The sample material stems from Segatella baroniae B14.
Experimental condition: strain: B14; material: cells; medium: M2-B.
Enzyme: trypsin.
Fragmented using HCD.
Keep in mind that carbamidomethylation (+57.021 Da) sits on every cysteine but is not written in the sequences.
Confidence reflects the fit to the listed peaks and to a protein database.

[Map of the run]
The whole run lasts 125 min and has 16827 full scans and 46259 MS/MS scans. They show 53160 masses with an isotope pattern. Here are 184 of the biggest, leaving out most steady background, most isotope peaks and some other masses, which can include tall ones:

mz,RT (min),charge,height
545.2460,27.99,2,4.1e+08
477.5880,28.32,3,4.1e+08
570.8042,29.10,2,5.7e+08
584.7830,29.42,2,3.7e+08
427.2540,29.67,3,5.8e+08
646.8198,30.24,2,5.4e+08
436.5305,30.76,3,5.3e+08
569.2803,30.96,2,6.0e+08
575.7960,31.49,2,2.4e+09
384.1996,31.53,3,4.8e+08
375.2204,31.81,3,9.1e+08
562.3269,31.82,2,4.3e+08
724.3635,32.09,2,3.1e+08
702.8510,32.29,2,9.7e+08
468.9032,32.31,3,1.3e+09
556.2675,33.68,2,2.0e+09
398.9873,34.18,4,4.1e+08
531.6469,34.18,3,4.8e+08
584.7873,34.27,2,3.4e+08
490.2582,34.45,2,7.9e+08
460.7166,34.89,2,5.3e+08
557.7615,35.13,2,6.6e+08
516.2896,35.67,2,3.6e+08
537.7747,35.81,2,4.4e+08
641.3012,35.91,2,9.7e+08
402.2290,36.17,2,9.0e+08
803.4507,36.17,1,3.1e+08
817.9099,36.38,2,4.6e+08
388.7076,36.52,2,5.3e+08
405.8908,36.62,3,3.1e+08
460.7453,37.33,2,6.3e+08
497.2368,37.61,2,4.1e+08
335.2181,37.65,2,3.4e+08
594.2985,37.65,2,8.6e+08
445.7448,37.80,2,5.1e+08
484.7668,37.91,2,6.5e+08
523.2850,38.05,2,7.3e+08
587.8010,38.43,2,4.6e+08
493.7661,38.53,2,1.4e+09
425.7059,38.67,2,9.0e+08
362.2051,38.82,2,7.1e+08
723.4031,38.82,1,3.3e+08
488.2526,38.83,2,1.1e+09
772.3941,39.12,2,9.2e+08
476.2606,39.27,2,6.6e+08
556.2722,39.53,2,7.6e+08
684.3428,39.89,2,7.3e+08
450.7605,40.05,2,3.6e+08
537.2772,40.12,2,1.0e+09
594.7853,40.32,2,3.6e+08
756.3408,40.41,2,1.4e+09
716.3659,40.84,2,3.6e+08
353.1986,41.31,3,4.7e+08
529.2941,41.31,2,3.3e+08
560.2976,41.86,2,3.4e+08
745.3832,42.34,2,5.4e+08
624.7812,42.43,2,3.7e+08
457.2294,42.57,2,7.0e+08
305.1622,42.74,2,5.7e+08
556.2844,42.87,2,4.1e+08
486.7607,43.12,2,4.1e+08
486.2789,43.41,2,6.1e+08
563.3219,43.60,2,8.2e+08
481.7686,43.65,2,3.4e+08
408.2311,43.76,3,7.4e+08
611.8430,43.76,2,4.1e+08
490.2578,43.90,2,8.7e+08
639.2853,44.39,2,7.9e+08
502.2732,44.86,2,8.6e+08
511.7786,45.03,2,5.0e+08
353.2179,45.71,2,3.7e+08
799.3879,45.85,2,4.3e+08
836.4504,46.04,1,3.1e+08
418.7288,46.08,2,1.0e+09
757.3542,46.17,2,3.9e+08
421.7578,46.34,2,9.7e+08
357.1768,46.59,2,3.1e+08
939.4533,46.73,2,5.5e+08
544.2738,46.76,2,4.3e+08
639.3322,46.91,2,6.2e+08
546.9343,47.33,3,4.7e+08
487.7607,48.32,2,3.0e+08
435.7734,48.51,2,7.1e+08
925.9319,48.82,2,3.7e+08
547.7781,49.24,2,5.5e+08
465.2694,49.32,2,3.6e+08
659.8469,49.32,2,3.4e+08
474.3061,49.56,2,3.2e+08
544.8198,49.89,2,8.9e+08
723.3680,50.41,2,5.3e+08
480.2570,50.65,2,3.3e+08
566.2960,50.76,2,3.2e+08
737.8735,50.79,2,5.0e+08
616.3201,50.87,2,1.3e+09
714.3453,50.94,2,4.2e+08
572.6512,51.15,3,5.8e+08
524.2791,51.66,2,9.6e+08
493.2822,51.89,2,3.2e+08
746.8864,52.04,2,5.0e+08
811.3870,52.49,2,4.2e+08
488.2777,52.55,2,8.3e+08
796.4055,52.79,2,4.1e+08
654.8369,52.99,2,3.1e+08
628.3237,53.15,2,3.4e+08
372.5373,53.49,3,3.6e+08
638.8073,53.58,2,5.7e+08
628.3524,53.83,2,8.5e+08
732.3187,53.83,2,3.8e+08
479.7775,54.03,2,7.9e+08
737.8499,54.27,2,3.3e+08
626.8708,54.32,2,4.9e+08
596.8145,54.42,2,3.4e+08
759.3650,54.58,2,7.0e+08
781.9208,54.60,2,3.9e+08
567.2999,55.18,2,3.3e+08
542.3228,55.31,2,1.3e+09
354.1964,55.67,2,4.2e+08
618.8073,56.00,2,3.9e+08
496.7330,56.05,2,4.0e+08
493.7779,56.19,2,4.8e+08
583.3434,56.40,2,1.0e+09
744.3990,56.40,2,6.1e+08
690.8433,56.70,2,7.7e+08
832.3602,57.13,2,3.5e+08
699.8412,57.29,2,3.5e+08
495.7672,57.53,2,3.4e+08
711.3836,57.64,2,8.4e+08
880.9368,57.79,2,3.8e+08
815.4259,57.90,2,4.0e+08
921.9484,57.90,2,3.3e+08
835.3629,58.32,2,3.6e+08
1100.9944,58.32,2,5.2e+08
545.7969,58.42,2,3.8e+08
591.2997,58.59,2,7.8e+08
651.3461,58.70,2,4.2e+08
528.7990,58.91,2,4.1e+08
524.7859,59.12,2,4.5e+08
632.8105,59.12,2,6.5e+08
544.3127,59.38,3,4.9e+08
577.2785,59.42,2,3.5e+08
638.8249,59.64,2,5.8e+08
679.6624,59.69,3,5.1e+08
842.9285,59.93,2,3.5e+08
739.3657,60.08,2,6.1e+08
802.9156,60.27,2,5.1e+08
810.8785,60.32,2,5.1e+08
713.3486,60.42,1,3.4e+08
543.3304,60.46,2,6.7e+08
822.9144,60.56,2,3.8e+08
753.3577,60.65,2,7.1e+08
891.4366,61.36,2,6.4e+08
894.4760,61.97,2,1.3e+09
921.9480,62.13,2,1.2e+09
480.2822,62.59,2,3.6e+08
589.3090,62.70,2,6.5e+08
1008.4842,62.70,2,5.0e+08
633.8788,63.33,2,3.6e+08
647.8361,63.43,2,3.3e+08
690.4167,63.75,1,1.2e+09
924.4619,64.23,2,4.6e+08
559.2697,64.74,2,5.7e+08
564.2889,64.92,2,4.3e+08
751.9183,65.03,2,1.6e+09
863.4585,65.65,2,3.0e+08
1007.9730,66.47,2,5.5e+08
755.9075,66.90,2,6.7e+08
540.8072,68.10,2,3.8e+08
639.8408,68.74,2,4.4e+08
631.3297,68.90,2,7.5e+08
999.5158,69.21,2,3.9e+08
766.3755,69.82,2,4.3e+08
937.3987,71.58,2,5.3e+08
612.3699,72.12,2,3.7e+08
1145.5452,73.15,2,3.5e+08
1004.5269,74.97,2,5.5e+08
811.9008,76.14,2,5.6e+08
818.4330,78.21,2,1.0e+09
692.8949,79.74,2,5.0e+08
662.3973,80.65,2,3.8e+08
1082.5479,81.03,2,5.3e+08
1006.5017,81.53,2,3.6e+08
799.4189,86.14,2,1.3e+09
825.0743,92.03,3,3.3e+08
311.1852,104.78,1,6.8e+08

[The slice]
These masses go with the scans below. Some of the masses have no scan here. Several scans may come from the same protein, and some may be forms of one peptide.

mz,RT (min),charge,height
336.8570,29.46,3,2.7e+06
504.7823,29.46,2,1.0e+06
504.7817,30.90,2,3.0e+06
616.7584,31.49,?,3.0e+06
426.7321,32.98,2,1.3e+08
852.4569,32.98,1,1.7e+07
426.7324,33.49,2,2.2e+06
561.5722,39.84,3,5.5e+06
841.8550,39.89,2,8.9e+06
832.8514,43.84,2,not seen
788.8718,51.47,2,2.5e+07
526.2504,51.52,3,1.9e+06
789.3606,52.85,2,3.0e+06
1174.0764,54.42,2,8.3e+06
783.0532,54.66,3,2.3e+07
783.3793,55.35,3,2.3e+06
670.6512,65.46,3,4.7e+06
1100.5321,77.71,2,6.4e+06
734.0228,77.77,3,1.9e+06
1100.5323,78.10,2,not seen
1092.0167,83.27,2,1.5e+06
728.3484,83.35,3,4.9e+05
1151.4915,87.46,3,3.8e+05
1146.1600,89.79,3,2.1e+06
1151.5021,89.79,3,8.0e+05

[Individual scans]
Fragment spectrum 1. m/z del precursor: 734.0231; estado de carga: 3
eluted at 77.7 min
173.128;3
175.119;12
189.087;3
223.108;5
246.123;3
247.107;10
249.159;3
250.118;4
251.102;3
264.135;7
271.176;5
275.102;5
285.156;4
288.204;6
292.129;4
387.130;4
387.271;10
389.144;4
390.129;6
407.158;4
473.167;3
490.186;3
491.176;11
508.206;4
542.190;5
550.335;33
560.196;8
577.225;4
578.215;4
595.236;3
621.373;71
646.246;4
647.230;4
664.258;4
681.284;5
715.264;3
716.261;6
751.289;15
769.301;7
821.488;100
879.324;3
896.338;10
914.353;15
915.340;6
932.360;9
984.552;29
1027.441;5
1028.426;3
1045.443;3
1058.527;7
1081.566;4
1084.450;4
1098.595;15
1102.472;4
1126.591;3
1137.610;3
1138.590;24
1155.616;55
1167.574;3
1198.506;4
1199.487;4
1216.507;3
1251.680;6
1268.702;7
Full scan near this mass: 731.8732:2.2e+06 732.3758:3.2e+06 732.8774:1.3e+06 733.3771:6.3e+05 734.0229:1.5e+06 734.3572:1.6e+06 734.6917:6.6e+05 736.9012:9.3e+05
Annotated peaks: 175.119: y1 | 189.087: int TS | 223.108: int SY-CO | 251.102: int SY | 264.135: a2 | 271.176: y2-NH3 | 275.102: b2-NH3 | 285.156: int LGN | 288.204: y2 | 292.129: b2 | 387.271: y3 | 389.144: b3-H2O | 390.129: b3-NH3 | 407.158: b3 | 491.176: b4-NH3 | 508.206: b4 | 550.335: y4 | 577.225: b5-H2O | 578.215: b5-NH3 | 595.236: b5 | 621.373: y5 | 664.258: b6-H2O | 751.289: b7-H2O | 769.301: b7 | 821.488: y7 | 914.353: b8-H2O | 915.340: b8-NH3 | 932.360: b8 | 984.552: y8 | 1027.441: b9-H2O | 1028.426: b9-NH3 | 1045.443: b9 | 1081.566: y9-NH3 | 1084.450: b10-H2O | 1098.595: y9 | 1102.472: b10 | 1137.610: y10-H2O | 1138.590: y10-NH3 | 1155.616: y10 | 1198.506: b11-H2O | 1199.487: b11-NH3 | 1216.507: b11 | 1251.680: y11-NH3 | 1268.702: y11
Proposed sequence: QYDTSSSYLGNYSIAYVLR
Chance of being right: 99%
Alternatives: none
Source protein: Putative RagA protein (PBR_0001, D8DXH1, Segatella baroniae)

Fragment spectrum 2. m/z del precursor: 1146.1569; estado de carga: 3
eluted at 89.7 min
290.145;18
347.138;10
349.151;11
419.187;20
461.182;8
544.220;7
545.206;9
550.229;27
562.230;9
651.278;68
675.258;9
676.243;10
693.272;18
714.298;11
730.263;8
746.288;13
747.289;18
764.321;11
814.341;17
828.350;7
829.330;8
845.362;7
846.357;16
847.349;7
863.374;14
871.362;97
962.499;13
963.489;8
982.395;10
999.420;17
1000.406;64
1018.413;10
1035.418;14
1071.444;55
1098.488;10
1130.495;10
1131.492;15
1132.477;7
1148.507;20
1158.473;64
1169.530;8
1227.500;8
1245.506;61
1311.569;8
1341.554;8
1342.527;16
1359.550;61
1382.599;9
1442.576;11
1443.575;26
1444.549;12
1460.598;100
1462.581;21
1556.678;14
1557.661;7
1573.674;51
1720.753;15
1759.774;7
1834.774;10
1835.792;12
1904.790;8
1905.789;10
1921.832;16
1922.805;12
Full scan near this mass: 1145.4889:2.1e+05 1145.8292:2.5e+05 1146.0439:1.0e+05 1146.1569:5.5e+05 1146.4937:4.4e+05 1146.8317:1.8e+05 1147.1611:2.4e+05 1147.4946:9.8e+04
Annotated peaks: 290.145: y2 | 347.138: b3 | 419.187: y3 | 461.182: int MNTN | 544.220: b5-H2O | 545.206: b5-NH3 | 550.229: y4 | 562.230: b5 | 651.278: y5 | 675.258: b6-H2O | 676.243: b6-NH3 | 693.272: b6 | 746.288: b7-H2O | 747.289: b7-NH3 | 814.341: y6 | 845.362: b8-H2O | 846.357: b8-NH3 | 863.374: b8 | 871.362: y7 | 982.395: y8-H2O | 1000.406: y8 | 1035.418: b10 | 1071.444: y9 | 1130.495: b11-H2O | 1131.492: b11-NH3 | 1148.507: b11 | 1158.473: y10 | 1227.500: y11-H2O | 1245.506: y11 | 1311.569: b12 | 1341.554: y12-H2O | 1342.527: y12-NH3 | 1359.550: y12 | 1382.599: b13 | 1442.576: y13-H2O | 1443.575: y13-NH3 | 1460.598: y13 | 1573.674: y14 | 1720.753: y15 | 1835.792: y16 | 1904.790: y17-H2O | 1905.789: y17-NH3 | 1922.805: y17
Proposed sequence: TMNTNMAVDGIYAMSN(+0.98)FLTNSSAEGYTMEDR via the M+1 peak
Chance of being right: 50%
Alternatives: TMNTNMAVDGIYAMSNFLTNSSAEGYTMEDR via the M+2 peak [40%]
The 1 Da shift has two readings: isotope or deamidation.
Source protein: Putative RagA protein (PBR_0001, D8DXH1, Segatella baroniae)

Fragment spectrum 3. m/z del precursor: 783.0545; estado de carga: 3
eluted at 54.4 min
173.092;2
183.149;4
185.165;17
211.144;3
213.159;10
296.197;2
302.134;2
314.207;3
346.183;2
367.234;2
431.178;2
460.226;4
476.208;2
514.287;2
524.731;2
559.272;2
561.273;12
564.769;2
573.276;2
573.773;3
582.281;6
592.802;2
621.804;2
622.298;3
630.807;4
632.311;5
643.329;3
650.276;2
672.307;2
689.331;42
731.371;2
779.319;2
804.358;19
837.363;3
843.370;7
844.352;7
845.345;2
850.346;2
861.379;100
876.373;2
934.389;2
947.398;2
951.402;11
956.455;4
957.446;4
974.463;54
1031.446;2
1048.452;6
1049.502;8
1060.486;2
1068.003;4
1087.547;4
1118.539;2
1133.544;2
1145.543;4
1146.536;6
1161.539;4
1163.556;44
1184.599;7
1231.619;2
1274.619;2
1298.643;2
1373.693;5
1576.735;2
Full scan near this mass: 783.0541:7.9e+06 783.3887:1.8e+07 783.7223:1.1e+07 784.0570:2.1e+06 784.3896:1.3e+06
Annotated peaks: 173.092: int TA | 183.149: int PL-CO | 185.165: a2 | 211.144: int PL | 213.159: b2 | 296.197: b3-H2O | 302.134: int TAE | 314.207: b3 | 346.183: y3 | 367.234: b4-H2O | 431.178: int TAEE | 460.226: y4 | 514.287: b5 | 561.273: y5 | 573.276: b10-H2O(2+) | 573.773: b10-NH3(2+) | 582.281: b10(2+) | 592.802: y12(2+) | 621.804: b11-H2O(2+) | 622.298: b11-NH3(2+) | 630.807: b11(2+) | 632.311: y6 | 643.329: b6 | 672.307: y7-NH3 | 689.331: y7 | 804.358: y8 | 843.370: y9-H2O | 844.352: y9-NH3 | 861.379: y9 | 956.455: y10-H2O | 957.446: y10-NH3 | 974.463: y10 | 1068.003: y20(2+) | 1087.547: y11 | 1145.543: b10-H2O | 1146.536: b10-NH3 | 1163.556: b10 | 1184.599: y12 | 1298.643: y13 | 1373.693: b12 | 1576.735: y15
Proposed sequence: LVTAEEKYDNPLIGDGATNNGR
Chance of being right: 99%
Alternatives: none
Source protein: Putative RagA protein (PBR_0001, D8DXH1, Segatella baroniae)

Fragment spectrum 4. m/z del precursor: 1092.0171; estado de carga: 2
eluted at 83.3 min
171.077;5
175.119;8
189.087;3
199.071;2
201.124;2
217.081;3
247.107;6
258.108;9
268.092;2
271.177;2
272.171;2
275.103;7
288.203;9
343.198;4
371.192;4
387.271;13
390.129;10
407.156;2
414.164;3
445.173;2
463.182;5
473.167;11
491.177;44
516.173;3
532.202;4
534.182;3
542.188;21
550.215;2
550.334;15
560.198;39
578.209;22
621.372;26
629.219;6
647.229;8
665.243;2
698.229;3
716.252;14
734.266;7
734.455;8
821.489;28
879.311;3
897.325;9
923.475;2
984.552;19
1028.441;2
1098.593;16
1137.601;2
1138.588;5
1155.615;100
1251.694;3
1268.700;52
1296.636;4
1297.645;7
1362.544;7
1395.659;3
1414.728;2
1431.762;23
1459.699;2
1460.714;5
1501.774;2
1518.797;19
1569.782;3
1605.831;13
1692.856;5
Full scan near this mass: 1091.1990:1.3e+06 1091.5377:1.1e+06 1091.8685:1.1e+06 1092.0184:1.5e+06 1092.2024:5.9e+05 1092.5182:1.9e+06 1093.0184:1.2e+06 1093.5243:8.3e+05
Relative to scan 1, the neutral mass is about 17.03 Da lighter. Recurring here: scan 1's y3, y4, y5, y7, y8, y9, y10 and y11. Moved by the same mass: scan 1's b2 to 275.103, b3 to 390.129, b4 to 491.177, b5 to 578.209.
Annotated peaks: 171.077: int TS-H2O | 175.119: y1 | 189.087: int TS | 199.071: int DT-H2O | 201.124: int SI | 217.081: int DT | 247.107: a2 | 271.177: y2-NH3 | 275.103: b2 | 288.203: y2 | 387.271: y3 | 390.129: b3 | 463.182: a4 | 473.167: b4-H2O | 491.177: b4 | 550.215: a5 | 550.334: y4 | 560.198: b5-H2O | 578.209: b5 | 621.372: y5 | 647.229: b6-H2O | 665.243: b6 | 734.266: b7-H2O | 734.455: y6 | 821.489: y7 | 897.325: b8-H2O | 984.552: y8 | 1098.593: y9 | 1137.601: y10-H2O | 1138.588: y10-NH3 | 1155.615: y10 | 1268.700: y11 | 1362.544: b12 | 1414.728: y12-NH3 | 1431.762: y12 | 1501.774: y13-NH3 | 1518.797: y13 | 1605.831: y14 | 1692.856: y15
Proposed sequence: (-17.03)-QYDTSSSYLGNYSIAYVLR
Chance of being right: 99%
Alternatives: none
Source protein: Putative RagA protein (PBR_0001, D8DXH1, Segatella baroniae)

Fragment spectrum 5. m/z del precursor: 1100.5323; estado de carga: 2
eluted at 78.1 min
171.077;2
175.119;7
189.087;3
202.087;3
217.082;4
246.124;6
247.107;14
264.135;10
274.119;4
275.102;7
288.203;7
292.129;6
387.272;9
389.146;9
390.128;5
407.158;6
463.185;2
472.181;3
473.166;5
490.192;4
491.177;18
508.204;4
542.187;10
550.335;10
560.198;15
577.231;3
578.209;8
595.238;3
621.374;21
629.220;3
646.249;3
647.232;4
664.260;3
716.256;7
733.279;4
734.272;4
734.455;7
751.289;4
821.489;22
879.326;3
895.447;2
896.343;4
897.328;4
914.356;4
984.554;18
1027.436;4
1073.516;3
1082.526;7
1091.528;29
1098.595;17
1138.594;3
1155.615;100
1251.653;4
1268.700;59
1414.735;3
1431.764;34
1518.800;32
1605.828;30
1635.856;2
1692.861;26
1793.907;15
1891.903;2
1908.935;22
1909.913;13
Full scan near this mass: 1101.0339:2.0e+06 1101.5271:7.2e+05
The same neutral mass as scan 1, at another charge and at about the same time. Recurring here: that scan's y3, y4, y5, y7, y8, y9, y10 and y11.
Annotated peaks: 171.077: int TS-H2O | 175.119: y1 | 189.087: int TS | 217.082: int DT | 264.135: a2 | 274.119: b2-H2O | 275.102: b2-NH3 | 288.203: y2 | 292.129: b2 | 387.272: y3 | 389.146: b3-H2O | 390.128: b3-NH3 | 407.158: b3 | 490.192: b4-H2O | 491.177: b4-NH3 | 508.204: b4 | 550.335: y4 | 577.231: b5-H2O | 578.209: b5-NH3 | 595.238: b5 | 621.374: y5 | 664.260: b6-H2O | 734.455: y6 | 751.289: b7-H2O | 821.489: y7 | 914.356: b8-H2O | 984.554: y8 | 1027.436: b9-H2O | 1091.528: prec-H2O(2+) | 1098.595: y9 | 1138.594: y10-NH3 | 1155.615: y10 | 1268.700: y11 | 1414.735: y12-NH3 | 1431.764: y12 | 1518.800: y13 | 1605.828: y14 | 1692.861: y15 | 1793.907: y16 | 1891.903: y17-NH3 | 1908.935: y17
Proposed sequence: QYDTSSSYLGNYSIAYVLR
Chance of being right: 99%
Alternatives: none
Source protein: Putative RagA protein (PBR_0001, D8DXH1, Segatella baroniae)

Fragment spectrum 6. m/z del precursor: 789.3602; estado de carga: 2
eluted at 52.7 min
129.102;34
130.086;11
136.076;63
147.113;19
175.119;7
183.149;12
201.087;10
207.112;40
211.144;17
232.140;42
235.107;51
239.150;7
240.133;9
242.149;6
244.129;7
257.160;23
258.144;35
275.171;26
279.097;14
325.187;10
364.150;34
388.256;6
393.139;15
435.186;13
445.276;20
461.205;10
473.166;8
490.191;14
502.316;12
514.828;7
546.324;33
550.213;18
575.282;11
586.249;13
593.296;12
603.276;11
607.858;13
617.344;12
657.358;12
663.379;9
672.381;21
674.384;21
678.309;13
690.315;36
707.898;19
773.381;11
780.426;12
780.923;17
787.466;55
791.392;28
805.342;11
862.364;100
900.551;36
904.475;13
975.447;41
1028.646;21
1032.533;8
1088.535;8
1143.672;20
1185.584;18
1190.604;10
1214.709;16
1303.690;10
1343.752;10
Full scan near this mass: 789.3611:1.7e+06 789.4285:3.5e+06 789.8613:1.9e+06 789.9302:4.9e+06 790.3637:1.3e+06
Annotated peaks: 136.076: imm Y | 175.119: y1 | 232.140: y2 | 279.097: b2 | 325.187: int NPL | 393.139: b3 | 461.205: y4 | 473.166: b4-NH3 | 490.191: b4 | 575.282: a5 | 586.249: b5-NH3 | 593.296: y12(2+) | 603.276: b5 | 690.315: y7 | 773.381: b7 | 805.342: y8 | 862.364: y9 | 975.447: y10 | 1088.535: y11 | 1185.584: y12
Proposed sequence: YDNPLIGDGATNN(+0.98)GR
Chance of being right: 98%
Alternatives: none
Source protein: Putative RagA protein (PBR_0001, D8DXH1, Segatella baroniae)

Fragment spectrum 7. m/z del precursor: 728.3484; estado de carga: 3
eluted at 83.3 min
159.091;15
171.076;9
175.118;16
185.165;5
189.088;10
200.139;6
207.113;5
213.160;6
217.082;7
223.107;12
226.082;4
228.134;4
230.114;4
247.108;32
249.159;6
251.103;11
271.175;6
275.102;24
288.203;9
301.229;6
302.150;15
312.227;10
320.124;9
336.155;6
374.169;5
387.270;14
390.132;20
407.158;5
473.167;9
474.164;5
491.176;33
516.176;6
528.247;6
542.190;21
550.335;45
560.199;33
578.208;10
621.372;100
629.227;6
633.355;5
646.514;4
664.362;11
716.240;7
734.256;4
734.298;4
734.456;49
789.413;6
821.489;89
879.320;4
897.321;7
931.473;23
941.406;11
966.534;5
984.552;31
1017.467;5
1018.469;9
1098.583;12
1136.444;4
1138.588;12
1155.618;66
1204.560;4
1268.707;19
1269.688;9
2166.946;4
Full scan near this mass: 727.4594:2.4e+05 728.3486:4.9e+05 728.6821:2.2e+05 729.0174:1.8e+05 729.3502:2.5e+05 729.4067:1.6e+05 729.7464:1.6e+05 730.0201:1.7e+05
The same neutral mass as scan 4, in a different charge state and at about the same time. The peaks in common include that scan's y4, y5, y6, y7, y8, y9, y10 and y11.
Annotated peaks: 171.076: int TS-H2O | 175.118: y1 | 185.165: int VL-CO | 189.088: int TS | 213.160: int VL | 217.082: int DT | 223.107: int SY-CO | 247.108: a2 | 251.103: int SY | 271.175: y2-NH3 | 275.102: b2 | 288.203: y2 | 387.270: y3 | 390.132: b3 | 473.167: b4-H2O | 491.176: b4 | 550.335: y4 | 560.199: b5-H2O | 578.208: b5 | 621.372: y5 | 734.256: b7-H2O | 734.456: y6 | 821.489: y7 | 897.321: b8-H2O | 966.534: y8-H2O | 984.552: y8 | 1098.583: y9 | 1138.588: y10-NH3 | 1155.618: y10 | 1268.707: y11
Proposed sequence: (-17.03)-QYDTSSSYLGNYSIAYVLR
Chance of being right: 99%
Alternatives: none
Source protein: Putative RagA protein (PBR_0001, D8DXH1, Segatella baroniae)

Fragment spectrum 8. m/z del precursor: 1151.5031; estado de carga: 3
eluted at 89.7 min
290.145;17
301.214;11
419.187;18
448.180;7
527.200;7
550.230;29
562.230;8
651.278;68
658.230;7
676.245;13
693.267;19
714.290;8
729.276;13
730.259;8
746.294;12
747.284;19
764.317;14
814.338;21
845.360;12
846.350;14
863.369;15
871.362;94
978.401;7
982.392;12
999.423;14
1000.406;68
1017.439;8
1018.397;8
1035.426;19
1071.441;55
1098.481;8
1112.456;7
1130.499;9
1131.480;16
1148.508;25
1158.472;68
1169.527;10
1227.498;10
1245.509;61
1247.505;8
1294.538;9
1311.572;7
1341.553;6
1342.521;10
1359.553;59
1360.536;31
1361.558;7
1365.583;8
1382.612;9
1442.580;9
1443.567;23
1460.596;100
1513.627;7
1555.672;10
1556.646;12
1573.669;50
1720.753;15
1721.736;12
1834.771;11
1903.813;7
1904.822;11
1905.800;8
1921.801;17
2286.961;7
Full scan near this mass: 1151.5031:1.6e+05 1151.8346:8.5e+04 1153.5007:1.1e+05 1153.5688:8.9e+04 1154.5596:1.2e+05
Annotated peaks: 290.145: y2 | 419.187: y3 | 448.180: b4 | 550.230: y4 | 562.230: b5 | 651.278: y5 | 676.245: b6-NH3 | 693.267: b6 | 746.294: b7-H2O | 747.284: b7-NH3 | 764.317: b7 | 814.338: y6 | 845.360: b8-H2O | 846.350: b8-NH3 | 863.369: b8 | 871.362: y7 | 978.401: b9 | 982.392: y8-H2O | 1000.406: y8 | 1018.397: b10-NH3 | 1035.426: b10 | 1071.441: y9 | 1130.499: b11-H2O | 1131.480: b11-NH3 | 1148.508: b11 | 1158.472: y10 | 1227.498: y11-H2O | 1245.509: y11 | 1294.538: y23(2+) | 1311.572: b12 | 1341.553: y12-H2O | 1342.521: y12-NH3 | 1359.553: y12 | 1365.583: b13-NH3 | 1382.612: b13 | 1442.580: y13-H2O | 1443.567: y13-NH3 | 1460.596: y13 | 1555.672: y14-H2O | 1556.646: y14-NH3 | 1573.669: y14 | 1720.753: y15 | 1834.771: y16 | 1903.813: y17-H2O | 1904.822: y17-NH3 | 1921.801: y17
Proposed sequence: TMNTNMAVDGIYAM(+15.99)SNFLTNSSAEGYTMEDR via the M+2 peak
Chance of being right: 90%
Alternatives: none
Source protein: Putative RagA protein (PBR_0001, D8DXH1, Segatella baroniae)

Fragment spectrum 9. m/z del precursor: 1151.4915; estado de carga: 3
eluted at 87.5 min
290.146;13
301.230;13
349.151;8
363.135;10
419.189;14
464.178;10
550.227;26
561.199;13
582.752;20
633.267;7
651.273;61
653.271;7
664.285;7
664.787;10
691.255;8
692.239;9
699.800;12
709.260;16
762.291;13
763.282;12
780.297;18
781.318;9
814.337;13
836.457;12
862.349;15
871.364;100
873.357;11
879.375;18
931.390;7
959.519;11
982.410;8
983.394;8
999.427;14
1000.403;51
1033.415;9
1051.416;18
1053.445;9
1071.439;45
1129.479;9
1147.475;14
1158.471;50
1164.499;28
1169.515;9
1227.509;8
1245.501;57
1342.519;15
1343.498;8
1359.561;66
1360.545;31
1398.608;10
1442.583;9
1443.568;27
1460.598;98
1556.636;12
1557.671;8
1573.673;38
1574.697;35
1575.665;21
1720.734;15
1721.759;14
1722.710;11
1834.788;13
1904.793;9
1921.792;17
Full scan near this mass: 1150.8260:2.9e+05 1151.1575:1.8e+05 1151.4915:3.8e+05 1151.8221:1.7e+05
Annotated peaks: 290.146: y2 | 349.151: int SNF | 363.135: b3 | 419.189: y3 | 464.178: b4 | 550.227: y4 | 561.199: b5-NH3 | 633.267: y5-H2O | 651.273: y5 | 691.255: b6-H2O | 692.239: b6-NH3 | 709.260: b6 | 762.291: b7-H2O | 763.282: b7-NH3 | 780.297: b7 | 814.337: y6 | 862.349: b8-NH3 | 871.364: y7 | 879.375: b8 | 982.410: y8-H2O | 983.394: y8-NH3 | 1000.403: y8 | 1033.415: b10-H2O | 1051.416: b10 | 1053.445: y9-H2O | 1071.439: y9 | 1147.475: b11-NH3 | 1158.471: y10 | 1164.499: b11 | 1227.509: y11-H2O | 1245.501: y11 | 1342.519: y12-NH3 | 1359.561: y12 | 1398.608: b13 | 1442.583: y13-H2O | 1443.568: y13-NH3 | 1460.598: y13 | 1556.636: y14-NH3 | 1573.673: y14 | 1720.734: y15 | 1834.788: y16 | 1904.793: y17-NH3 | 1921.792: y17
Proposed sequence: TM(+15.99)NTNMAVDGIYAMSNFLTNSSAEGYTMEDR via the M+2 peak
Chance of being right: 98%
Alternatives: none
Source protein: Putative RagA protein (PBR_0001, D8DXH1, Segatella baroniae)

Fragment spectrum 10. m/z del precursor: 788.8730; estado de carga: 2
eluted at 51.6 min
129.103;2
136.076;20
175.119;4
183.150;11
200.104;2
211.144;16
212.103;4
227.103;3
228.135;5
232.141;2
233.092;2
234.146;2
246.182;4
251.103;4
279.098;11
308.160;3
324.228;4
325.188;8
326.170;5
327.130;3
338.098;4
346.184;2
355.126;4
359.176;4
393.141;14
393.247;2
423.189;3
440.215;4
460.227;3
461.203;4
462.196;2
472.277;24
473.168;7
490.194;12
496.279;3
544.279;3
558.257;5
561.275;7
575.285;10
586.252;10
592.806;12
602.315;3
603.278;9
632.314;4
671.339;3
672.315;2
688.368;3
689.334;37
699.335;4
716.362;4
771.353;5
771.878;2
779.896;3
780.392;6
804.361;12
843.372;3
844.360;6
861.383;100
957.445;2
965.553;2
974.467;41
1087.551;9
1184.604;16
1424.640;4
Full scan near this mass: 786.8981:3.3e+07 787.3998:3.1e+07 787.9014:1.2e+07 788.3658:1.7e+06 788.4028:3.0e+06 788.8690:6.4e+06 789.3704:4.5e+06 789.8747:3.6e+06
Compared with scan 6, the neutral mass is about 0.97 Da lighter. Recurring here: scan 6's b2, b3, b4, b5, y1 and y2. Moved by the same mass: scan 6's y4 to 460.227, y7 to 689.334, y8 to 804.361, y9 to 861.383, y10 to 974.467.
Annotated peaks: 136.076: imm Y | 175.119: y1 | 183.150: int PL-CO | 211.144: int PL | 212.103: int NP | 232.141: y2 | 251.103: a2 | 279.098: b2 | 324.228: int PLI | 325.188: int NPL | 327.130: int DNP | 346.184: y3 | 393.141: b3 | 440.215: int DNPL | 460.227: y4 | 462.196: a4 | 473.168: b4-NH3 | 490.194: b4 | 496.279: int PLIGD | 544.279: y11(2+) | 561.275: y5 | 575.285: a5 | 586.252: b5-NH3 | 592.806: y12(2+) | 603.278: b5 | 632.314: y6 | 688.368: a6 | 689.334: y7 | 699.335: b6-NH3 | 716.362: b6 | 804.361: y8 | 843.372: y9-H2O | 844.360: y9-NH3 | 861.383: y9 | 957.445: y10-NH3 | 974.467: y10 | 1087.551: y11 | 1184.604: y12
Proposed sequence: YDNPLIGDGATNNGR
Chance of being right: 99%
Alternatives: none
Source protein: Putative RagA protein (PBR_0001, D8DXH1, Segatella baroniae)

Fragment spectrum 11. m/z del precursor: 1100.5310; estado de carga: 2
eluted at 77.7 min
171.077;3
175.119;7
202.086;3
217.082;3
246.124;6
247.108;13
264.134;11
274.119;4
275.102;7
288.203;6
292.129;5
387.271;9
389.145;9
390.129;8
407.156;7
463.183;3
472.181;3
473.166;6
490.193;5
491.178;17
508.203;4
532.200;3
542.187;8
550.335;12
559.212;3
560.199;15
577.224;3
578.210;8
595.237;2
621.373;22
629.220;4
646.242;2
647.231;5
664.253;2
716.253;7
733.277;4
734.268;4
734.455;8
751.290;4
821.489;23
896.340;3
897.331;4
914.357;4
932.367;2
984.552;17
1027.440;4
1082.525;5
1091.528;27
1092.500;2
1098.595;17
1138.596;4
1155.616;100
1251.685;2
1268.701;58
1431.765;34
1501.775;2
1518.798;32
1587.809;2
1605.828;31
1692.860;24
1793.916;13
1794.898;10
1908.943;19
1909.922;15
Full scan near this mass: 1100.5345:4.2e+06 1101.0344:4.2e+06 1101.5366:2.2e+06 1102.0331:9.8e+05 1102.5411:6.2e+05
Same neutral mass as scan 1, in a different charge state and at about the same time. The peaks in common include scan 1's y3, y4, y5, y7, y8, y9, y10 and y11.
Annotated peaks: 175.119: y1 | 217.082: int DT | 264.134: a2 | 274.119: b2-H2O | 275.102: b2-NH3 | 288.203: y2 | 292.129: b2 | 387.271: y3 | 389.145: b3-H2O | 390.129: b3-NH3 | 407.156: b3 | 490.193: b4-H2O | 491.178: b4-NH3 | 508.203: b4 | 550.335: y4 | 577.224: b5-H2O | 578.210: b5-NH3 | 595.237: b5 | 621.373: y5 | 664.253: b6-H2O | 734.455: y6 | 751.290: b7-H2O | 821.489: y7 | 914.357: b8-H2O | 932.367: b8 | 984.552: y8 | 1027.440: b9-H2O | 1091.528: prec-H2O(2+) | 1098.595: y9 | 1138.596: y10-NH3 | 1155.616: y10 | 1251.685: y11-NH3 | 1268.701: y11 | 1431.765: y12 | 1501.775: y13-NH3 | 1518.798: y13 | 1587.809: y14-H2O | 1605.828: y14 | 1692.860: y15 | 1793.916: y16 | 1908.943: y17
Proposed sequence: QYDTSSSYLGNYSIAYVLR
Chance of being right: 99%
Alternatives: none
Source protein: Putative RagA protein (PBR_0001, D8DXH1, Segatella baroniae)

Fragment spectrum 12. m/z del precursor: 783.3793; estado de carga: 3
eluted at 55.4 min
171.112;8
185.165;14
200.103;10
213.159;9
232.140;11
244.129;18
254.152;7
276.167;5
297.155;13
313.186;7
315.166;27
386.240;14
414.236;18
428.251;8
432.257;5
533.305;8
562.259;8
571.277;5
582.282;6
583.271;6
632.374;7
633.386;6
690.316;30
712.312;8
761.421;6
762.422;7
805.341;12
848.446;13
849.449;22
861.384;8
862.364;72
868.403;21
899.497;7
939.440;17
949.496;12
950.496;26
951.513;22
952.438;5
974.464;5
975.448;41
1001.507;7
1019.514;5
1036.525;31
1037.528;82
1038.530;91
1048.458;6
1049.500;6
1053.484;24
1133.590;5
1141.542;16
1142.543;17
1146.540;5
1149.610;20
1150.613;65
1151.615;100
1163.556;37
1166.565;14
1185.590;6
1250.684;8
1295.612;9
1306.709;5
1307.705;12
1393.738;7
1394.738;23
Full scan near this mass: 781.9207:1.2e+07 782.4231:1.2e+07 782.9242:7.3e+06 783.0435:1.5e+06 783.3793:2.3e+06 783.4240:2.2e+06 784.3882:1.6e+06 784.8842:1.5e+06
Compared with scan 3, the neutral mass is about 0.97 Da heavier. The peaks in common include that scan's b2, b10 and b10(2+). Moved by the same mass: that scan's y5 to 562.259, y7 to 690.316, y8 to 805.341, y9 to 862.364, y10 to 975.448.
Annotated peaks: 185.165: a2 | 213.159: b2 | 232.140: y2 | 562.259: y5 | 582.282: b10(2+) | 690.316: y7 | 805.341: y8 | 862.364: y9 | 975.448: y10 | 1146.540: b10-NH3 | 1163.556: b10 | 1185.590: y12
Proposed sequence: LVTAEEKYDNPLIGDGATNN(+0.98)GR
Chance of being right: 80%
Alternatives: LVTAEEKYDNPLIGDGATN(+0.98)NGR [10%]
The fragments leave the site open.
Source protein: Putative RagA protein (PBR_0001, D8DXH1, Segatella baroniae)

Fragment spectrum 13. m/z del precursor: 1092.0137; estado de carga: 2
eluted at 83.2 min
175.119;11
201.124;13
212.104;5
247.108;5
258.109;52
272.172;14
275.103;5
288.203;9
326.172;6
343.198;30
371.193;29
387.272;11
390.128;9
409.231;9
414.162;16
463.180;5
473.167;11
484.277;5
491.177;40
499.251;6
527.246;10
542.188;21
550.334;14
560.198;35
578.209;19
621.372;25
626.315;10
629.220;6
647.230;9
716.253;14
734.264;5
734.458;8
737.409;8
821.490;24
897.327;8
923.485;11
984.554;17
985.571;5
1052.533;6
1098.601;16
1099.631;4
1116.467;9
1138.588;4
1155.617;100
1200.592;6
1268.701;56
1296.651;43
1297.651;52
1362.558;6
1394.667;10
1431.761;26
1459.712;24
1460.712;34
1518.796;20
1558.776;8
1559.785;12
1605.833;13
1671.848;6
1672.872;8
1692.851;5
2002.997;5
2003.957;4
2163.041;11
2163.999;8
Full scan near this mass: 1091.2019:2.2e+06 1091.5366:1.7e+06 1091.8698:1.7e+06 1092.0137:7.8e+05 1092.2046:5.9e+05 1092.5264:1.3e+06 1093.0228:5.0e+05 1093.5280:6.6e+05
The same precursor as scan 4 and at about the same time. The peaks in common include that scan's y8, y9, y10, y11, y12, y13, y14 and y15.
Annotated peaks: 175.119: y1 | 201.124: int SI | 247.108: a2 | 275.103: b2 | 288.203: y2 | 387.272: y3 | 390.128: b3 | 463.180: a4 | 473.167: b4-H2O | 491.177: b4 | 550.334: y4 | 560.198: b5-H2O | 578.209: b5 | 621.372: y5 | 647.230: b6-H2O | 734.264: b7-H2O | 734.458: y6 | 821.490: y7 | 897.327: b8-H2O | 984.554: y8 | 1098.601: y9 | 1138.588: y10-NH3 | 1155.617: y10 | 1268.701: y11 | 1362.558: b12 | 1431.761: y12 | 1518.796: y13 | 1605.833: y14 | 1692.851: y15
Proposed sequence: (-17.03)-QYDTSSSYLGNYSIAYVLR
Chance of being right: 99%
Alternatives: none
Source protein: Putative RagA protein (PBR_0001, D8DXH1, Segatella baroniae)
Likely co-fragmented peptide: AADIIPNSDIVCTNDLVYPFEWSQIHPR (3+), giving 258.109: b3 | 272.172: y2 | 371.193: b4 | 409.231: y3 | 484.277: b5 | 737.409: y6 | 923.485: y7 | 1052.533: y8 | 1296.651: y10 | 1459.712: y11 | 1558.776: y12

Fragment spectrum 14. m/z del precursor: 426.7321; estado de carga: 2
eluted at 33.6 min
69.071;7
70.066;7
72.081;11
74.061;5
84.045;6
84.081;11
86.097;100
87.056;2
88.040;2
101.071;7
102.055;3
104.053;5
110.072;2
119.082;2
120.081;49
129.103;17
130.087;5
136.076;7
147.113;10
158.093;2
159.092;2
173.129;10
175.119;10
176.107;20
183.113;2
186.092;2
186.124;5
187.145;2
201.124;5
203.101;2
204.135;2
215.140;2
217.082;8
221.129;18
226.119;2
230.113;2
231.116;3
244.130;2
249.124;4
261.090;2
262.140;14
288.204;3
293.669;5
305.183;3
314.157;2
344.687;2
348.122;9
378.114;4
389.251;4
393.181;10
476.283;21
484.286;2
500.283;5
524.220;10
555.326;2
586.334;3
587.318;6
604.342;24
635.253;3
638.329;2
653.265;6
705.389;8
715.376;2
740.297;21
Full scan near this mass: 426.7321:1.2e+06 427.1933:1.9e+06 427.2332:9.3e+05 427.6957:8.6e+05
Annotated peaks: 74.061: imm T | 84.045: imm Q-NH3 | 86.097: imm L/I | 101.071: imm Q | 120.081: imm F | 158.093: y1-NH3 | 175.119: y1 | 187.145: int TL-CO | 215.140: int TL | 221.129: a2 | 230.113: int TQ | 231.116: b2-H2O | 249.124: b2 | 288.204: y2 | 293.669: y5-H2O(2+) | 344.687: y6-NH3(2+) | 389.251: y3 | 476.283: y4 | 586.334: y5-H2O | 587.318: y5-NH3 | 604.342: y5 | 705.389: y6
Proposed sequence: FTQSTLR
Chance of being right: 99%
Alternatives: none
Source protein: Putative RagA protein (PBR_0001, D8DXH1, Segatella baroniae)
Likely co-fragmented peptide: ISEMMDK (2+), giving 147.113: y1 | 201.124: b2 | 262.140: y2 | 393.181: y3 | 524.220: y4 | 653.265: y5 | 740.297: y6

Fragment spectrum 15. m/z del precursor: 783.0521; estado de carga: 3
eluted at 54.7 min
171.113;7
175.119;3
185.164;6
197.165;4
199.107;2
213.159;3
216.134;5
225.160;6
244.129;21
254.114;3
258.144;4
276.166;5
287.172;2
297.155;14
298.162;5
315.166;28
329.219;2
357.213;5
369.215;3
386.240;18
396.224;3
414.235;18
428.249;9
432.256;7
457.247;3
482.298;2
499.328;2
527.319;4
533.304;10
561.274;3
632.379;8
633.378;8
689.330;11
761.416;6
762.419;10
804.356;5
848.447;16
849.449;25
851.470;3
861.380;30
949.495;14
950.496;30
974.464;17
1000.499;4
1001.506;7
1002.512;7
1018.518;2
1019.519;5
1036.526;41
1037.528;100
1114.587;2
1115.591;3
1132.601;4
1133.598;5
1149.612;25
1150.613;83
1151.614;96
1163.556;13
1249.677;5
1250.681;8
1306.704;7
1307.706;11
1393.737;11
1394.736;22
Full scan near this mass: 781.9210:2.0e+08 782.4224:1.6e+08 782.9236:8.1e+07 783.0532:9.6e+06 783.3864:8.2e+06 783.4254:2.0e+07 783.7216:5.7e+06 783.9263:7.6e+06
The same precursor as scan 3 and at about the same time. Recurring here: scan 3's b2, b10, y5, y7, y8, y9 and y10.
Annotated peaks: 175.119: y1 | 185.164: a2 | 213.159: b2 | 561.274: y5 | 689.330: y7 | 804.356: y8 | 861.380: y9 | 974.464: y10 | 1163.556: b10
Proposed sequence: LVTAEEKYDNPLIGDGATNNGR
Chance of being right: 90%
Alternatives: none
Source protein: Putative RagA protein (PBR_0001, D8DXH1, Segatella baroniae)
Likely co-fragmented peptide: AVSGVISTSEVTGVTR (2+), giving 171.113: b2 | 258.144: b3 | 276.166: y2 | 315.166: b4 | 414.235: b5 | 432.256: y4 | 527.319: b6 | 533.304: y5 | 761.416: y7 | 848.447: y8 | 949.495: y9 | 1036.526: y10 | 1149.612: y11

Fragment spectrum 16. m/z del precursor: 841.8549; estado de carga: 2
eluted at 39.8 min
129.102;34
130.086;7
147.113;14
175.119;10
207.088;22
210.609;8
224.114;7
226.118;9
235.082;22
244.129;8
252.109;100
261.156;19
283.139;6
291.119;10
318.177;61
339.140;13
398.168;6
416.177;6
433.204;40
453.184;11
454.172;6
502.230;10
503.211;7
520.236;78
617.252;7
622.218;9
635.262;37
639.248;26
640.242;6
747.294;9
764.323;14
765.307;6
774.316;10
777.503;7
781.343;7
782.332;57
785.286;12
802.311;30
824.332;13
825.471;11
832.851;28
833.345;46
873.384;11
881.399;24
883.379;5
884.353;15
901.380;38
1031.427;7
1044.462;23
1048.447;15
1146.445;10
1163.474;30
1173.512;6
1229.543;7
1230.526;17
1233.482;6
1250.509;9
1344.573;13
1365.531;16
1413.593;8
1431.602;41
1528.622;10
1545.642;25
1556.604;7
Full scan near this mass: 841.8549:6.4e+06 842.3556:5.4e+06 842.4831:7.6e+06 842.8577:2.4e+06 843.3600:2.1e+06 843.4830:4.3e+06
Annotated peaks: 129.102: y1-H2O | 130.086: y1-NH3 | 147.113: y1 | 224.114: a2 | 235.082: b2-NH3 | 244.129: y2-NH3 | 252.109: b2 | 261.156: y2 | 318.177: y3 | 339.140: b3 | 416.177: y4-NH3 | 433.204: y4 | 453.184: b4 | 502.230: y5-H2O | 503.211: y5-NH3 | 520.236: y5 | 617.252: y6-H2O | 622.218: b6-NH3 | 635.262: y6 | 639.248: b6 | 764.323: y7-H2O | 765.307: y7-NH3 | 774.316: a7 | 782.332: y7 | 785.286: b7-NH3 | 802.311: b7 | 832.851: prec-H2O(2+) | 833.345: prec-NH3(2+) | 873.384: a8 | 881.399: y8 | 884.353: b8-NH3 | 901.380: b8 | 1031.427: b9-NH3 | 1044.462: y9 | 1048.447: b9 | 1146.445: b10-NH3 | 1163.474: b10 | 1173.512: y10 | 1230.526: y11 | 1233.482: b11-NH3 | 1250.509: b11 | 1344.573: y12 | 1365.531: b12 | 1413.593: y13-H2O | 1431.602: y13 | 1528.622: y14-NH3 | 1545.642: y14
Proposed sequence: HNSNGEYVFDSN(+0.98)GNK
Chance of being right: 99%
Alternatives: none
Source protein: Putative RagA protein (PBR_0001, D8DXH1, Segatella baroniae)

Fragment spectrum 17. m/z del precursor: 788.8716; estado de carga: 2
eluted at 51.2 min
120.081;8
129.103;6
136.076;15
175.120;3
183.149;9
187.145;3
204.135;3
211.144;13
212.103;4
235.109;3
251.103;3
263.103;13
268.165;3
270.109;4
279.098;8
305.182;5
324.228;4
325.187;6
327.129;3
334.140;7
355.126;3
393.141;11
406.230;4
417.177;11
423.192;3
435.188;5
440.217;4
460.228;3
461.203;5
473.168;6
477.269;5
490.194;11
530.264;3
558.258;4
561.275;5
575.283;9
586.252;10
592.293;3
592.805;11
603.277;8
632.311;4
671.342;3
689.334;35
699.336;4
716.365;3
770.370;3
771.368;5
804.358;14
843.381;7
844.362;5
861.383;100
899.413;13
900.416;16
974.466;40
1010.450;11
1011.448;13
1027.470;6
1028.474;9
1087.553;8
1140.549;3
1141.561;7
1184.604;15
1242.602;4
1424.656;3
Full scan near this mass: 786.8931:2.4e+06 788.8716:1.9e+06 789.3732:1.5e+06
Same precursor as scan 10 and at about the same time. The peaks in common include that scan's y6, y7, y8, y9, y10, y11, y12 and y12(2+).
Annotated peaks: 136.076: imm Y | 175.120: y1 | 183.149: int PL-CO | 211.144: int PL | 212.103: int NP | 251.103: a2 | 279.098: b2 | 324.228: int PLI | 325.187: int NPL | 327.129: int DNP | 393.141: b3 | 440.217: int DNPL | 460.228: y4 | 473.168: b4-NH3 | 490.194: b4 | 561.275: y5 | 575.283: a5 | 586.252: b5-NH3 | 592.805: y12(2+) | 603.277: b5 | 632.311: y6 | 689.334: y7 | 699.336: b6-NH3 | 716.365: b6 | 804.358: y8 | 844.362: y9-NH3 | 861.383: y9 | 974.466: y10 | 1087.553: y11 | 1184.604: y12
Proposed sequence: YDNPLIGDGATNNGR
Chance of being right: 99%
Alternatives: none
Source protein: Putative RagA protein (PBR_0001, D8DXH1, Segatella baroniae)

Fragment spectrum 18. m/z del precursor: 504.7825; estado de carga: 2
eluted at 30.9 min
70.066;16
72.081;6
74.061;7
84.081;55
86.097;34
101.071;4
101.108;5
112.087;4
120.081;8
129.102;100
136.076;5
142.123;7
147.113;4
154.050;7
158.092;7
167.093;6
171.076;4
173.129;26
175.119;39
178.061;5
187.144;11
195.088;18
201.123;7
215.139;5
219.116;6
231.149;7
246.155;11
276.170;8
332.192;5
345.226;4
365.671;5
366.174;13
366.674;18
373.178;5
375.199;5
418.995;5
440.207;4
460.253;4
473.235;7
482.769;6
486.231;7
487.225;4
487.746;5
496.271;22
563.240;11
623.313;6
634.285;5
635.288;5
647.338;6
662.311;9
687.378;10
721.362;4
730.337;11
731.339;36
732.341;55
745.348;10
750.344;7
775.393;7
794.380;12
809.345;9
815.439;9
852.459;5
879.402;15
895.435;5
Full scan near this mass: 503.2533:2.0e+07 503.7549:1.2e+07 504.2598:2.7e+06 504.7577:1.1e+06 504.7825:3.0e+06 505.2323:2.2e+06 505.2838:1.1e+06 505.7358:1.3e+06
Annotated peaks: 74.061: imm T | 86.097: imm L/I | 101.071: imm Q | 112.087: imm R-NH3 | 120.081: imm F | 158.092: y1-NH3 | 175.119: y1 | 496.271: prec-NH3(2+) | 687.378: y6-H2O | 721.362: b6 | 852.459: y7
Proposed sequence: RFTQSTLR
Chance of being right: 40%
Alternatives: none
Source protein: Putative RagA protein (PBR_0001, D8DXH1, Segatella baroniae), if the peptide is right

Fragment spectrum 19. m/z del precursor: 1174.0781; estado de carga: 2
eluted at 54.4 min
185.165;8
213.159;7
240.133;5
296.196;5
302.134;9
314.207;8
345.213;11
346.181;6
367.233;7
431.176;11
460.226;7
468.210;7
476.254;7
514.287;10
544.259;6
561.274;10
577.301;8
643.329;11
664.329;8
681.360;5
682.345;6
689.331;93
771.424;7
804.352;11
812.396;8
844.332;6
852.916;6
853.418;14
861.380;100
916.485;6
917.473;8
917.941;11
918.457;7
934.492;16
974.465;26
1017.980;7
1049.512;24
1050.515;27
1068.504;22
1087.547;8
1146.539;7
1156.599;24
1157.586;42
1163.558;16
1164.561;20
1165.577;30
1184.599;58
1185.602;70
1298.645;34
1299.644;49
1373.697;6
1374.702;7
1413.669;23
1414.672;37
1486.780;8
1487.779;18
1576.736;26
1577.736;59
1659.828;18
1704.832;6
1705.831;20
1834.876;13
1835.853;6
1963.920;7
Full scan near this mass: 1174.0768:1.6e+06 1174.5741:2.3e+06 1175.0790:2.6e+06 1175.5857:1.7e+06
Same neutral mass as scan 3, in a different charge state and at about the same time. The peaks in common include that scan's y7, y8, y9, y10, y11, y12, y13 and y15.
Annotated peaks: 185.165: a2 | 213.159: b2 | 296.196: b3-H2O | 302.134: int TAE | 314.207: b3 | 346.181: y3 | 367.233: b4-H2O | 431.176: int TAEE | 460.226: y4 | 514.287: b5 | 561.274: y5 | 643.329: b6 | 689.331: y7 | 771.424: b7 | 804.352: y8 | 852.916: y16(2+) | 861.380: y9 | 934.492: b8 | 974.465: y10 | 1049.512: b9 | 1050.515: b9 iso1 | 1087.547: y11 | 1146.539: b10-NH3 | 1163.558: b10 | 1164.561: b10 iso1 | 1184.599: y12 | 1185.602: y12 iso1 | 1298.645: y13 | 1299.644: y13 iso1 | 1373.697: b12 | 1374.702: b12 iso1 | 1413.669: y14 | 1414.672: y14 iso1 | 1486.780: b13 | 1576.736: y15 | 1704.832: y16
Proposed sequence: LVTAEEKYDNPLIGDGATNNGR
Chance of being right: 99%
Alternatives: none
Source protein: Putative RagA protein (PBR_0001, D8DXH1, Segatella baroniae)

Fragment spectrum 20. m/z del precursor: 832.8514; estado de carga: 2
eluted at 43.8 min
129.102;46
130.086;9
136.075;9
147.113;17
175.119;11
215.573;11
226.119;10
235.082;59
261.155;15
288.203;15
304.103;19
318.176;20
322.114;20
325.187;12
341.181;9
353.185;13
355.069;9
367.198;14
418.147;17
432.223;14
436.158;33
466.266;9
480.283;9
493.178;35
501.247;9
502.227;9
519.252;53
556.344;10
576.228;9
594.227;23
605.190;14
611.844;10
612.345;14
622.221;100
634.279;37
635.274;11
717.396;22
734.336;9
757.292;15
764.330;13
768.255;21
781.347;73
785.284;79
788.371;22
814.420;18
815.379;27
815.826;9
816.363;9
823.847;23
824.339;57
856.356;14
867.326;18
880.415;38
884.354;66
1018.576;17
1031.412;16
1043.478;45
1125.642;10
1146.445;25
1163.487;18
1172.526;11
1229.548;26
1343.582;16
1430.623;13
Relative to scan 16, the neutral mass is about 18.01 Da lighter. Recurring here: that scan's y1, y2 and y3.
Annotated peaks: 129.102: y1-H2O | 130.086: y1-NH3 | 136.075: imm Y | 147.113: y1 | 235.082: b2 | 261.155: y2 | 304.103: b3-H2O | 318.176: y3 | 322.114: b3 | 418.147: b4-H2O | 432.223: y4 | 436.158: b4 | 493.178: b5 | 501.247: y5-H2O | 502.227: y5-NH3 | 519.252: y5 | 594.227: a6 | 605.190: b6-NH3 | 622.221: b6 | 634.279: y6 | 757.292: a7 | 764.330: y14(2+) | 768.255: b7-NH3 | 781.347: y7 | 785.284: b7 | 823.847: prec-H2O(2+) | 824.339: prec-NH3(2+) | 856.356: a8 | 867.326: b8-NH3 | 880.415: y8 | 884.354: b8 | 1031.412: b9 | 1043.478: y9 | 1146.445: b10 | 1172.526: y10 | 1229.548: y11 | 1343.582: y12 | 1430.623: y13
Proposed sequence: HN(-17.03)SNGEYVFDSNGNK
Chance of being right: 75%
Alternatives: none
Source protein: Putative RagA protein (PBR_0001, D8DXH1, Segatella baroniae), if the peptide is right

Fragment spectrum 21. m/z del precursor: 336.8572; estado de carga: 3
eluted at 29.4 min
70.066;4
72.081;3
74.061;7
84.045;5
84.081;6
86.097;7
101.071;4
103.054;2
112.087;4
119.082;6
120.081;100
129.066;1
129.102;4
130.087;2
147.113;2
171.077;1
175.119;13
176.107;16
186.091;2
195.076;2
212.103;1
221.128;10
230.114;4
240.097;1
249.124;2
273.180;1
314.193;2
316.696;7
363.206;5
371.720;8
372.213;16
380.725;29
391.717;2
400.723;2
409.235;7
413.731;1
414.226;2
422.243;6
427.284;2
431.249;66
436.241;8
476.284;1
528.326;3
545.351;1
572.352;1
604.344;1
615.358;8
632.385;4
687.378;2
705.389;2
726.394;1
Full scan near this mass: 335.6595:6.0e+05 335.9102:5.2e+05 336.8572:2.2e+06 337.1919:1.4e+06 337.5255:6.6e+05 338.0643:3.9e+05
Compared with scan 14, the neutral mass is about 156.10 Da heavier. Shared peaks include that scan's b2 and y1. Moved by the same mass: that scan's y3 to 545.351 (y4 here), y4 to 632.385 (y5 here).
Annotated peaks: 74.061: imm T | 84.045: imm Q-NH3 | 86.097: imm L/I | 101.071: imm Q | 112.087: imm R-NH3 | 120.081: imm F | 175.119: y1 | 212.103: int TQ-H2O | 221.128: a2 | 230.114: int TQ | 249.124: b2 | 273.180: y4(2+) | 314.193: y2-NH3 | 316.696: y5(2+) | 371.720: y6-H2O(2+) | 372.213: y6-NH3(2+) | 380.725: y6(2+) | 422.243: y7-H2O(2+) | 431.249: y7(2+) | 528.326: y4-NH3 | 545.351: y4 | 615.358: y5-NH3 | 632.385: y5
Proposed sequence: FTQSTLRR
Chance of being right: 99%
Alternatives: none
Source protein: Putative RagA protein (PBR_0001, D8DXH1, Segatella baroniae)

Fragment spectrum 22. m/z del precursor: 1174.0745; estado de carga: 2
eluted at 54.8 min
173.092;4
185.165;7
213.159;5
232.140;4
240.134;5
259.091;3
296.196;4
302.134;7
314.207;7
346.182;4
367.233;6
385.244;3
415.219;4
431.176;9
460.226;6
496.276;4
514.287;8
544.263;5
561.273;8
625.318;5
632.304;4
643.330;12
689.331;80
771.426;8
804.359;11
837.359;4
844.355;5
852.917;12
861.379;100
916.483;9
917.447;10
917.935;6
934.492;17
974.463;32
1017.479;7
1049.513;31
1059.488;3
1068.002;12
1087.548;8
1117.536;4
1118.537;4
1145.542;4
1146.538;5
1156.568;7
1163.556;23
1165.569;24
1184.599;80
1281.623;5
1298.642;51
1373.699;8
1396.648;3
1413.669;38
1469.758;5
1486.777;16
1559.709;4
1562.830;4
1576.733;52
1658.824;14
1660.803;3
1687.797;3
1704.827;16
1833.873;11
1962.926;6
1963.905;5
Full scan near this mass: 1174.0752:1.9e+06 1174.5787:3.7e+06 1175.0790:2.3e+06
The same neutral mass as scan 15, in a different charge state and at about the same time. Recurring here: scan 15's b2, b10, y5, y7, y8, y9 and y10.
Annotated peaks: 173.092: int TA | 185.165: a2 | 213.159: b2 | 232.140: y2 | 259.091: int EE | 296.196: b3-H2O | 302.134: int TAE | 314.207: b3 | 346.182: y3 | 367.233: b4-H2O | 385.244: b4 | 431.176: int TAEE | 460.226: y4 | 496.276: b5-H2O | 514.287: b5 | 561.273: y5 | 625.318: b6-H2O | 632.304: y6 | 643.330: b6 | 689.331: y7 | 771.426: b7 | 804.359: y8 | 844.355: y9-NH3 | 852.917: y16(2+) | 861.379: y9 | 916.483: b8-H2O | 934.492: b8 | 974.463: y10 | 1017.479: y19(2+) | 1049.513: b9 | 1059.488: y20-NH3(2+) | 1068.002: y20(2+) | 1087.548: y11 | 1117.536: y21(2+) | 1145.542: b10-H2O | 1146.538: b10-NH3 | 1163.556: b10 | 1165.569: prec-NH3(2+) | 1184.599: y12 | 1281.623: y13-NH3 | 1298.642: y13 | 1373.699: b12 | 1396.648: y14-NH3 | 1413.669: y14 | 1469.758: b13-NH3 | 1486.777: b13 | 1559.709: y15-NH3 | 1576.733: y15 | 1658.824: b15 | 1687.797: y16-NH3 | 1704.827: y16 | 1833.873: y17 | 1962.926: y18
Proposed sequence: LVTAEEKYDNPLIGDGATNNGR
Chance of being right: 99%
Alternatives: none
Source protein: Putative RagA protein (PBR_0001, D8DXH1, Segatella baroniae)

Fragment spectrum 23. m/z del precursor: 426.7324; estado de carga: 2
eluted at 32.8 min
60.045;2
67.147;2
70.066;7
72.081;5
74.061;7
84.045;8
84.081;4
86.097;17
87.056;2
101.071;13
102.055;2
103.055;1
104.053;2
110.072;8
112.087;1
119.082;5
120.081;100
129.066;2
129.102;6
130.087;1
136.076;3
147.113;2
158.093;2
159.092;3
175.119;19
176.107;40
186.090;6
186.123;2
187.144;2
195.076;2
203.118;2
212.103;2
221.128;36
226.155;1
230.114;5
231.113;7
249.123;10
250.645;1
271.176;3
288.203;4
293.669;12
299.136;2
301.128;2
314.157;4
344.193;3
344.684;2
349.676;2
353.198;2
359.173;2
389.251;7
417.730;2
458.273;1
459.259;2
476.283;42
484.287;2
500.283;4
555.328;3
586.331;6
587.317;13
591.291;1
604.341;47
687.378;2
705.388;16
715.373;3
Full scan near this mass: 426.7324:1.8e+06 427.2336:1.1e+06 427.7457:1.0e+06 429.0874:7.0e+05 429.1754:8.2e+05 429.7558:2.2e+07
The same precursor as scan 14. The peaks in common include that scan's b2, y1, y2, y3, y4, y5 and y6.
Annotated peaks: 60.045: imm S | 74.061: imm T | 84.045: imm Q-NH3 | 86.097: imm L/I | 101.071: imm Q | 112.087: imm R-NH3 | 120.081: imm F | 158.093: y1-NH3 | 175.119: y1 | 212.103: int TQ-H2O | 221.128: a2 | 230.114: int TQ | 231.113: b2-H2O | 249.123: b2 | 271.176: y2-NH3 | 288.203: y2 | 293.669: y5-H2O(2+) | 344.193: y6-H2O(2+) | 344.684: y6-NH3(2+) | 353.198: y6(2+) | 359.173: b3-H2O | 389.251: y3 | 417.730: prec-H2O(2+) | 458.273: y4-H2O | 459.259: y4-NH3 | 476.283: y4 | 586.331: y5-H2O | 587.317: y5-NH3 | 604.341: y5 | 687.378: y6-H2O | 705.388: y6
Proposed sequence: FTQSTLR
Chance of being right: 99%
Alternatives: none
Source protein: Putative RagA protein (PBR_0001, D8DXH1, Segatella baroniae)

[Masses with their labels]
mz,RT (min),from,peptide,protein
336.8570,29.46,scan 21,FTQSTLRR,Putative RagA protein (D8DXH1)
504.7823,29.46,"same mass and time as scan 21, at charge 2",FTQSTLRR,Putative RagA protein (D8DXH1)
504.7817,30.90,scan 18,RFTQSTLR (only a guess),"Putative RagA protein (D8DXH1), if the peptide is right"
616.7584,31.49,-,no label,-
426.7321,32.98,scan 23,FTQSTLR,Putative RagA protein (D8DXH1)
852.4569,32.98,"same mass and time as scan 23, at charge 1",FTQSTLR,Putative RagA protein (D8DXH1)
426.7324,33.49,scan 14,FTQSTLR,Putative RagA protein (D8DXH1)
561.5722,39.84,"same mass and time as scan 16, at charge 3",HNSNGEYVFDSN(+0.98)GNK,Putative RagA protein (D8DXH1)
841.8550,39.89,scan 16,HNSNGEYVFDSN(+0.98)GNK,Putative RagA protein (D8DXH1)
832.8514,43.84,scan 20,HN(-17.03)SNGEYVFDSNGNK (uncertain),"Putative RagA protein (D8DXH1), if the peptide is right"
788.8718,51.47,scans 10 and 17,YDNPLIGDGATNNGR,Putative RagA protein (D8DXH1)
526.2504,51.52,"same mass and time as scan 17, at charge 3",YDNPLIGDGATNNGR,Putative RagA protein (D8DXH1)
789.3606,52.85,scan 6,YDNPLIGDGATNN(+0.98)GR,Putative RagA protein (D8DXH1)
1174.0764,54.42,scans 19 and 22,LVTAEEKYDNPLIGDGATNNGR,Putative RagA protein (D8DXH1)
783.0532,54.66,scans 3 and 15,LVTAEEKYDNPLIGDGATNNGR,Putative RagA protein (D8DXH1)
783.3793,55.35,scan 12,LVTAEEKYDNPLIGDGATNN(+0.98)GR (site uncertain),Putative RagA protein (D8DXH1)
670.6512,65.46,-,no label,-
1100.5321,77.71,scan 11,QYDTSSSYLGNYSIAYVLR,Putative RagA protein (D8DXH1)
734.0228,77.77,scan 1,QYDTSSSYLGNYSIAYVLR,Putative RagA protein (D8DXH1)
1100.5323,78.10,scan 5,QYDTSSSYLGNYSIAYVLR,Putative RagA protein (D8DXH1)
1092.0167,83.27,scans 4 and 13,(-17.03)-QYDTSSSYLGNYSIAYVLR,Putative RagA protein (D8DXH1)
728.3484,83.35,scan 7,(-17.03)-QYDTSSSYLGNYSIAYVLR,Putative RagA protein (D8DXH1)
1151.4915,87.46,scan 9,TM(+15.99)NTNMAVDGIYAMSNFLTNSSAEGYTMEDR via the M+2 peak,Putative RagA protein (D8DXH1)
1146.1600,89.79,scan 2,TMNTNMAVDGIYAMSN(+0.98)FLTNSSAEGYTMEDR via the M+1 peak (uncertain),Putative RagA protein (D8DXH1)
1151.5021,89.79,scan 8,TMNTNMAVDGIYAM(+15.99)SNFLTNSSAEGYTMEDR via the M+2 peak,Putative RagA protein (D8DXH1)

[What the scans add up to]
- Scans 1, 2, 3, 4, 5, 6, 7, 8, 9, 10, 11, 12, 13, 14, 15, 16, 17, 19, 21, 22 and 23: 7 peptides of Putative RagA protein (PBR_0001, D8DXH1, Segatella baroniae). These scans cover residues 435-468, 504-533 and 571-601 of its 943 residues. Scans 18 and 20 may belong here too.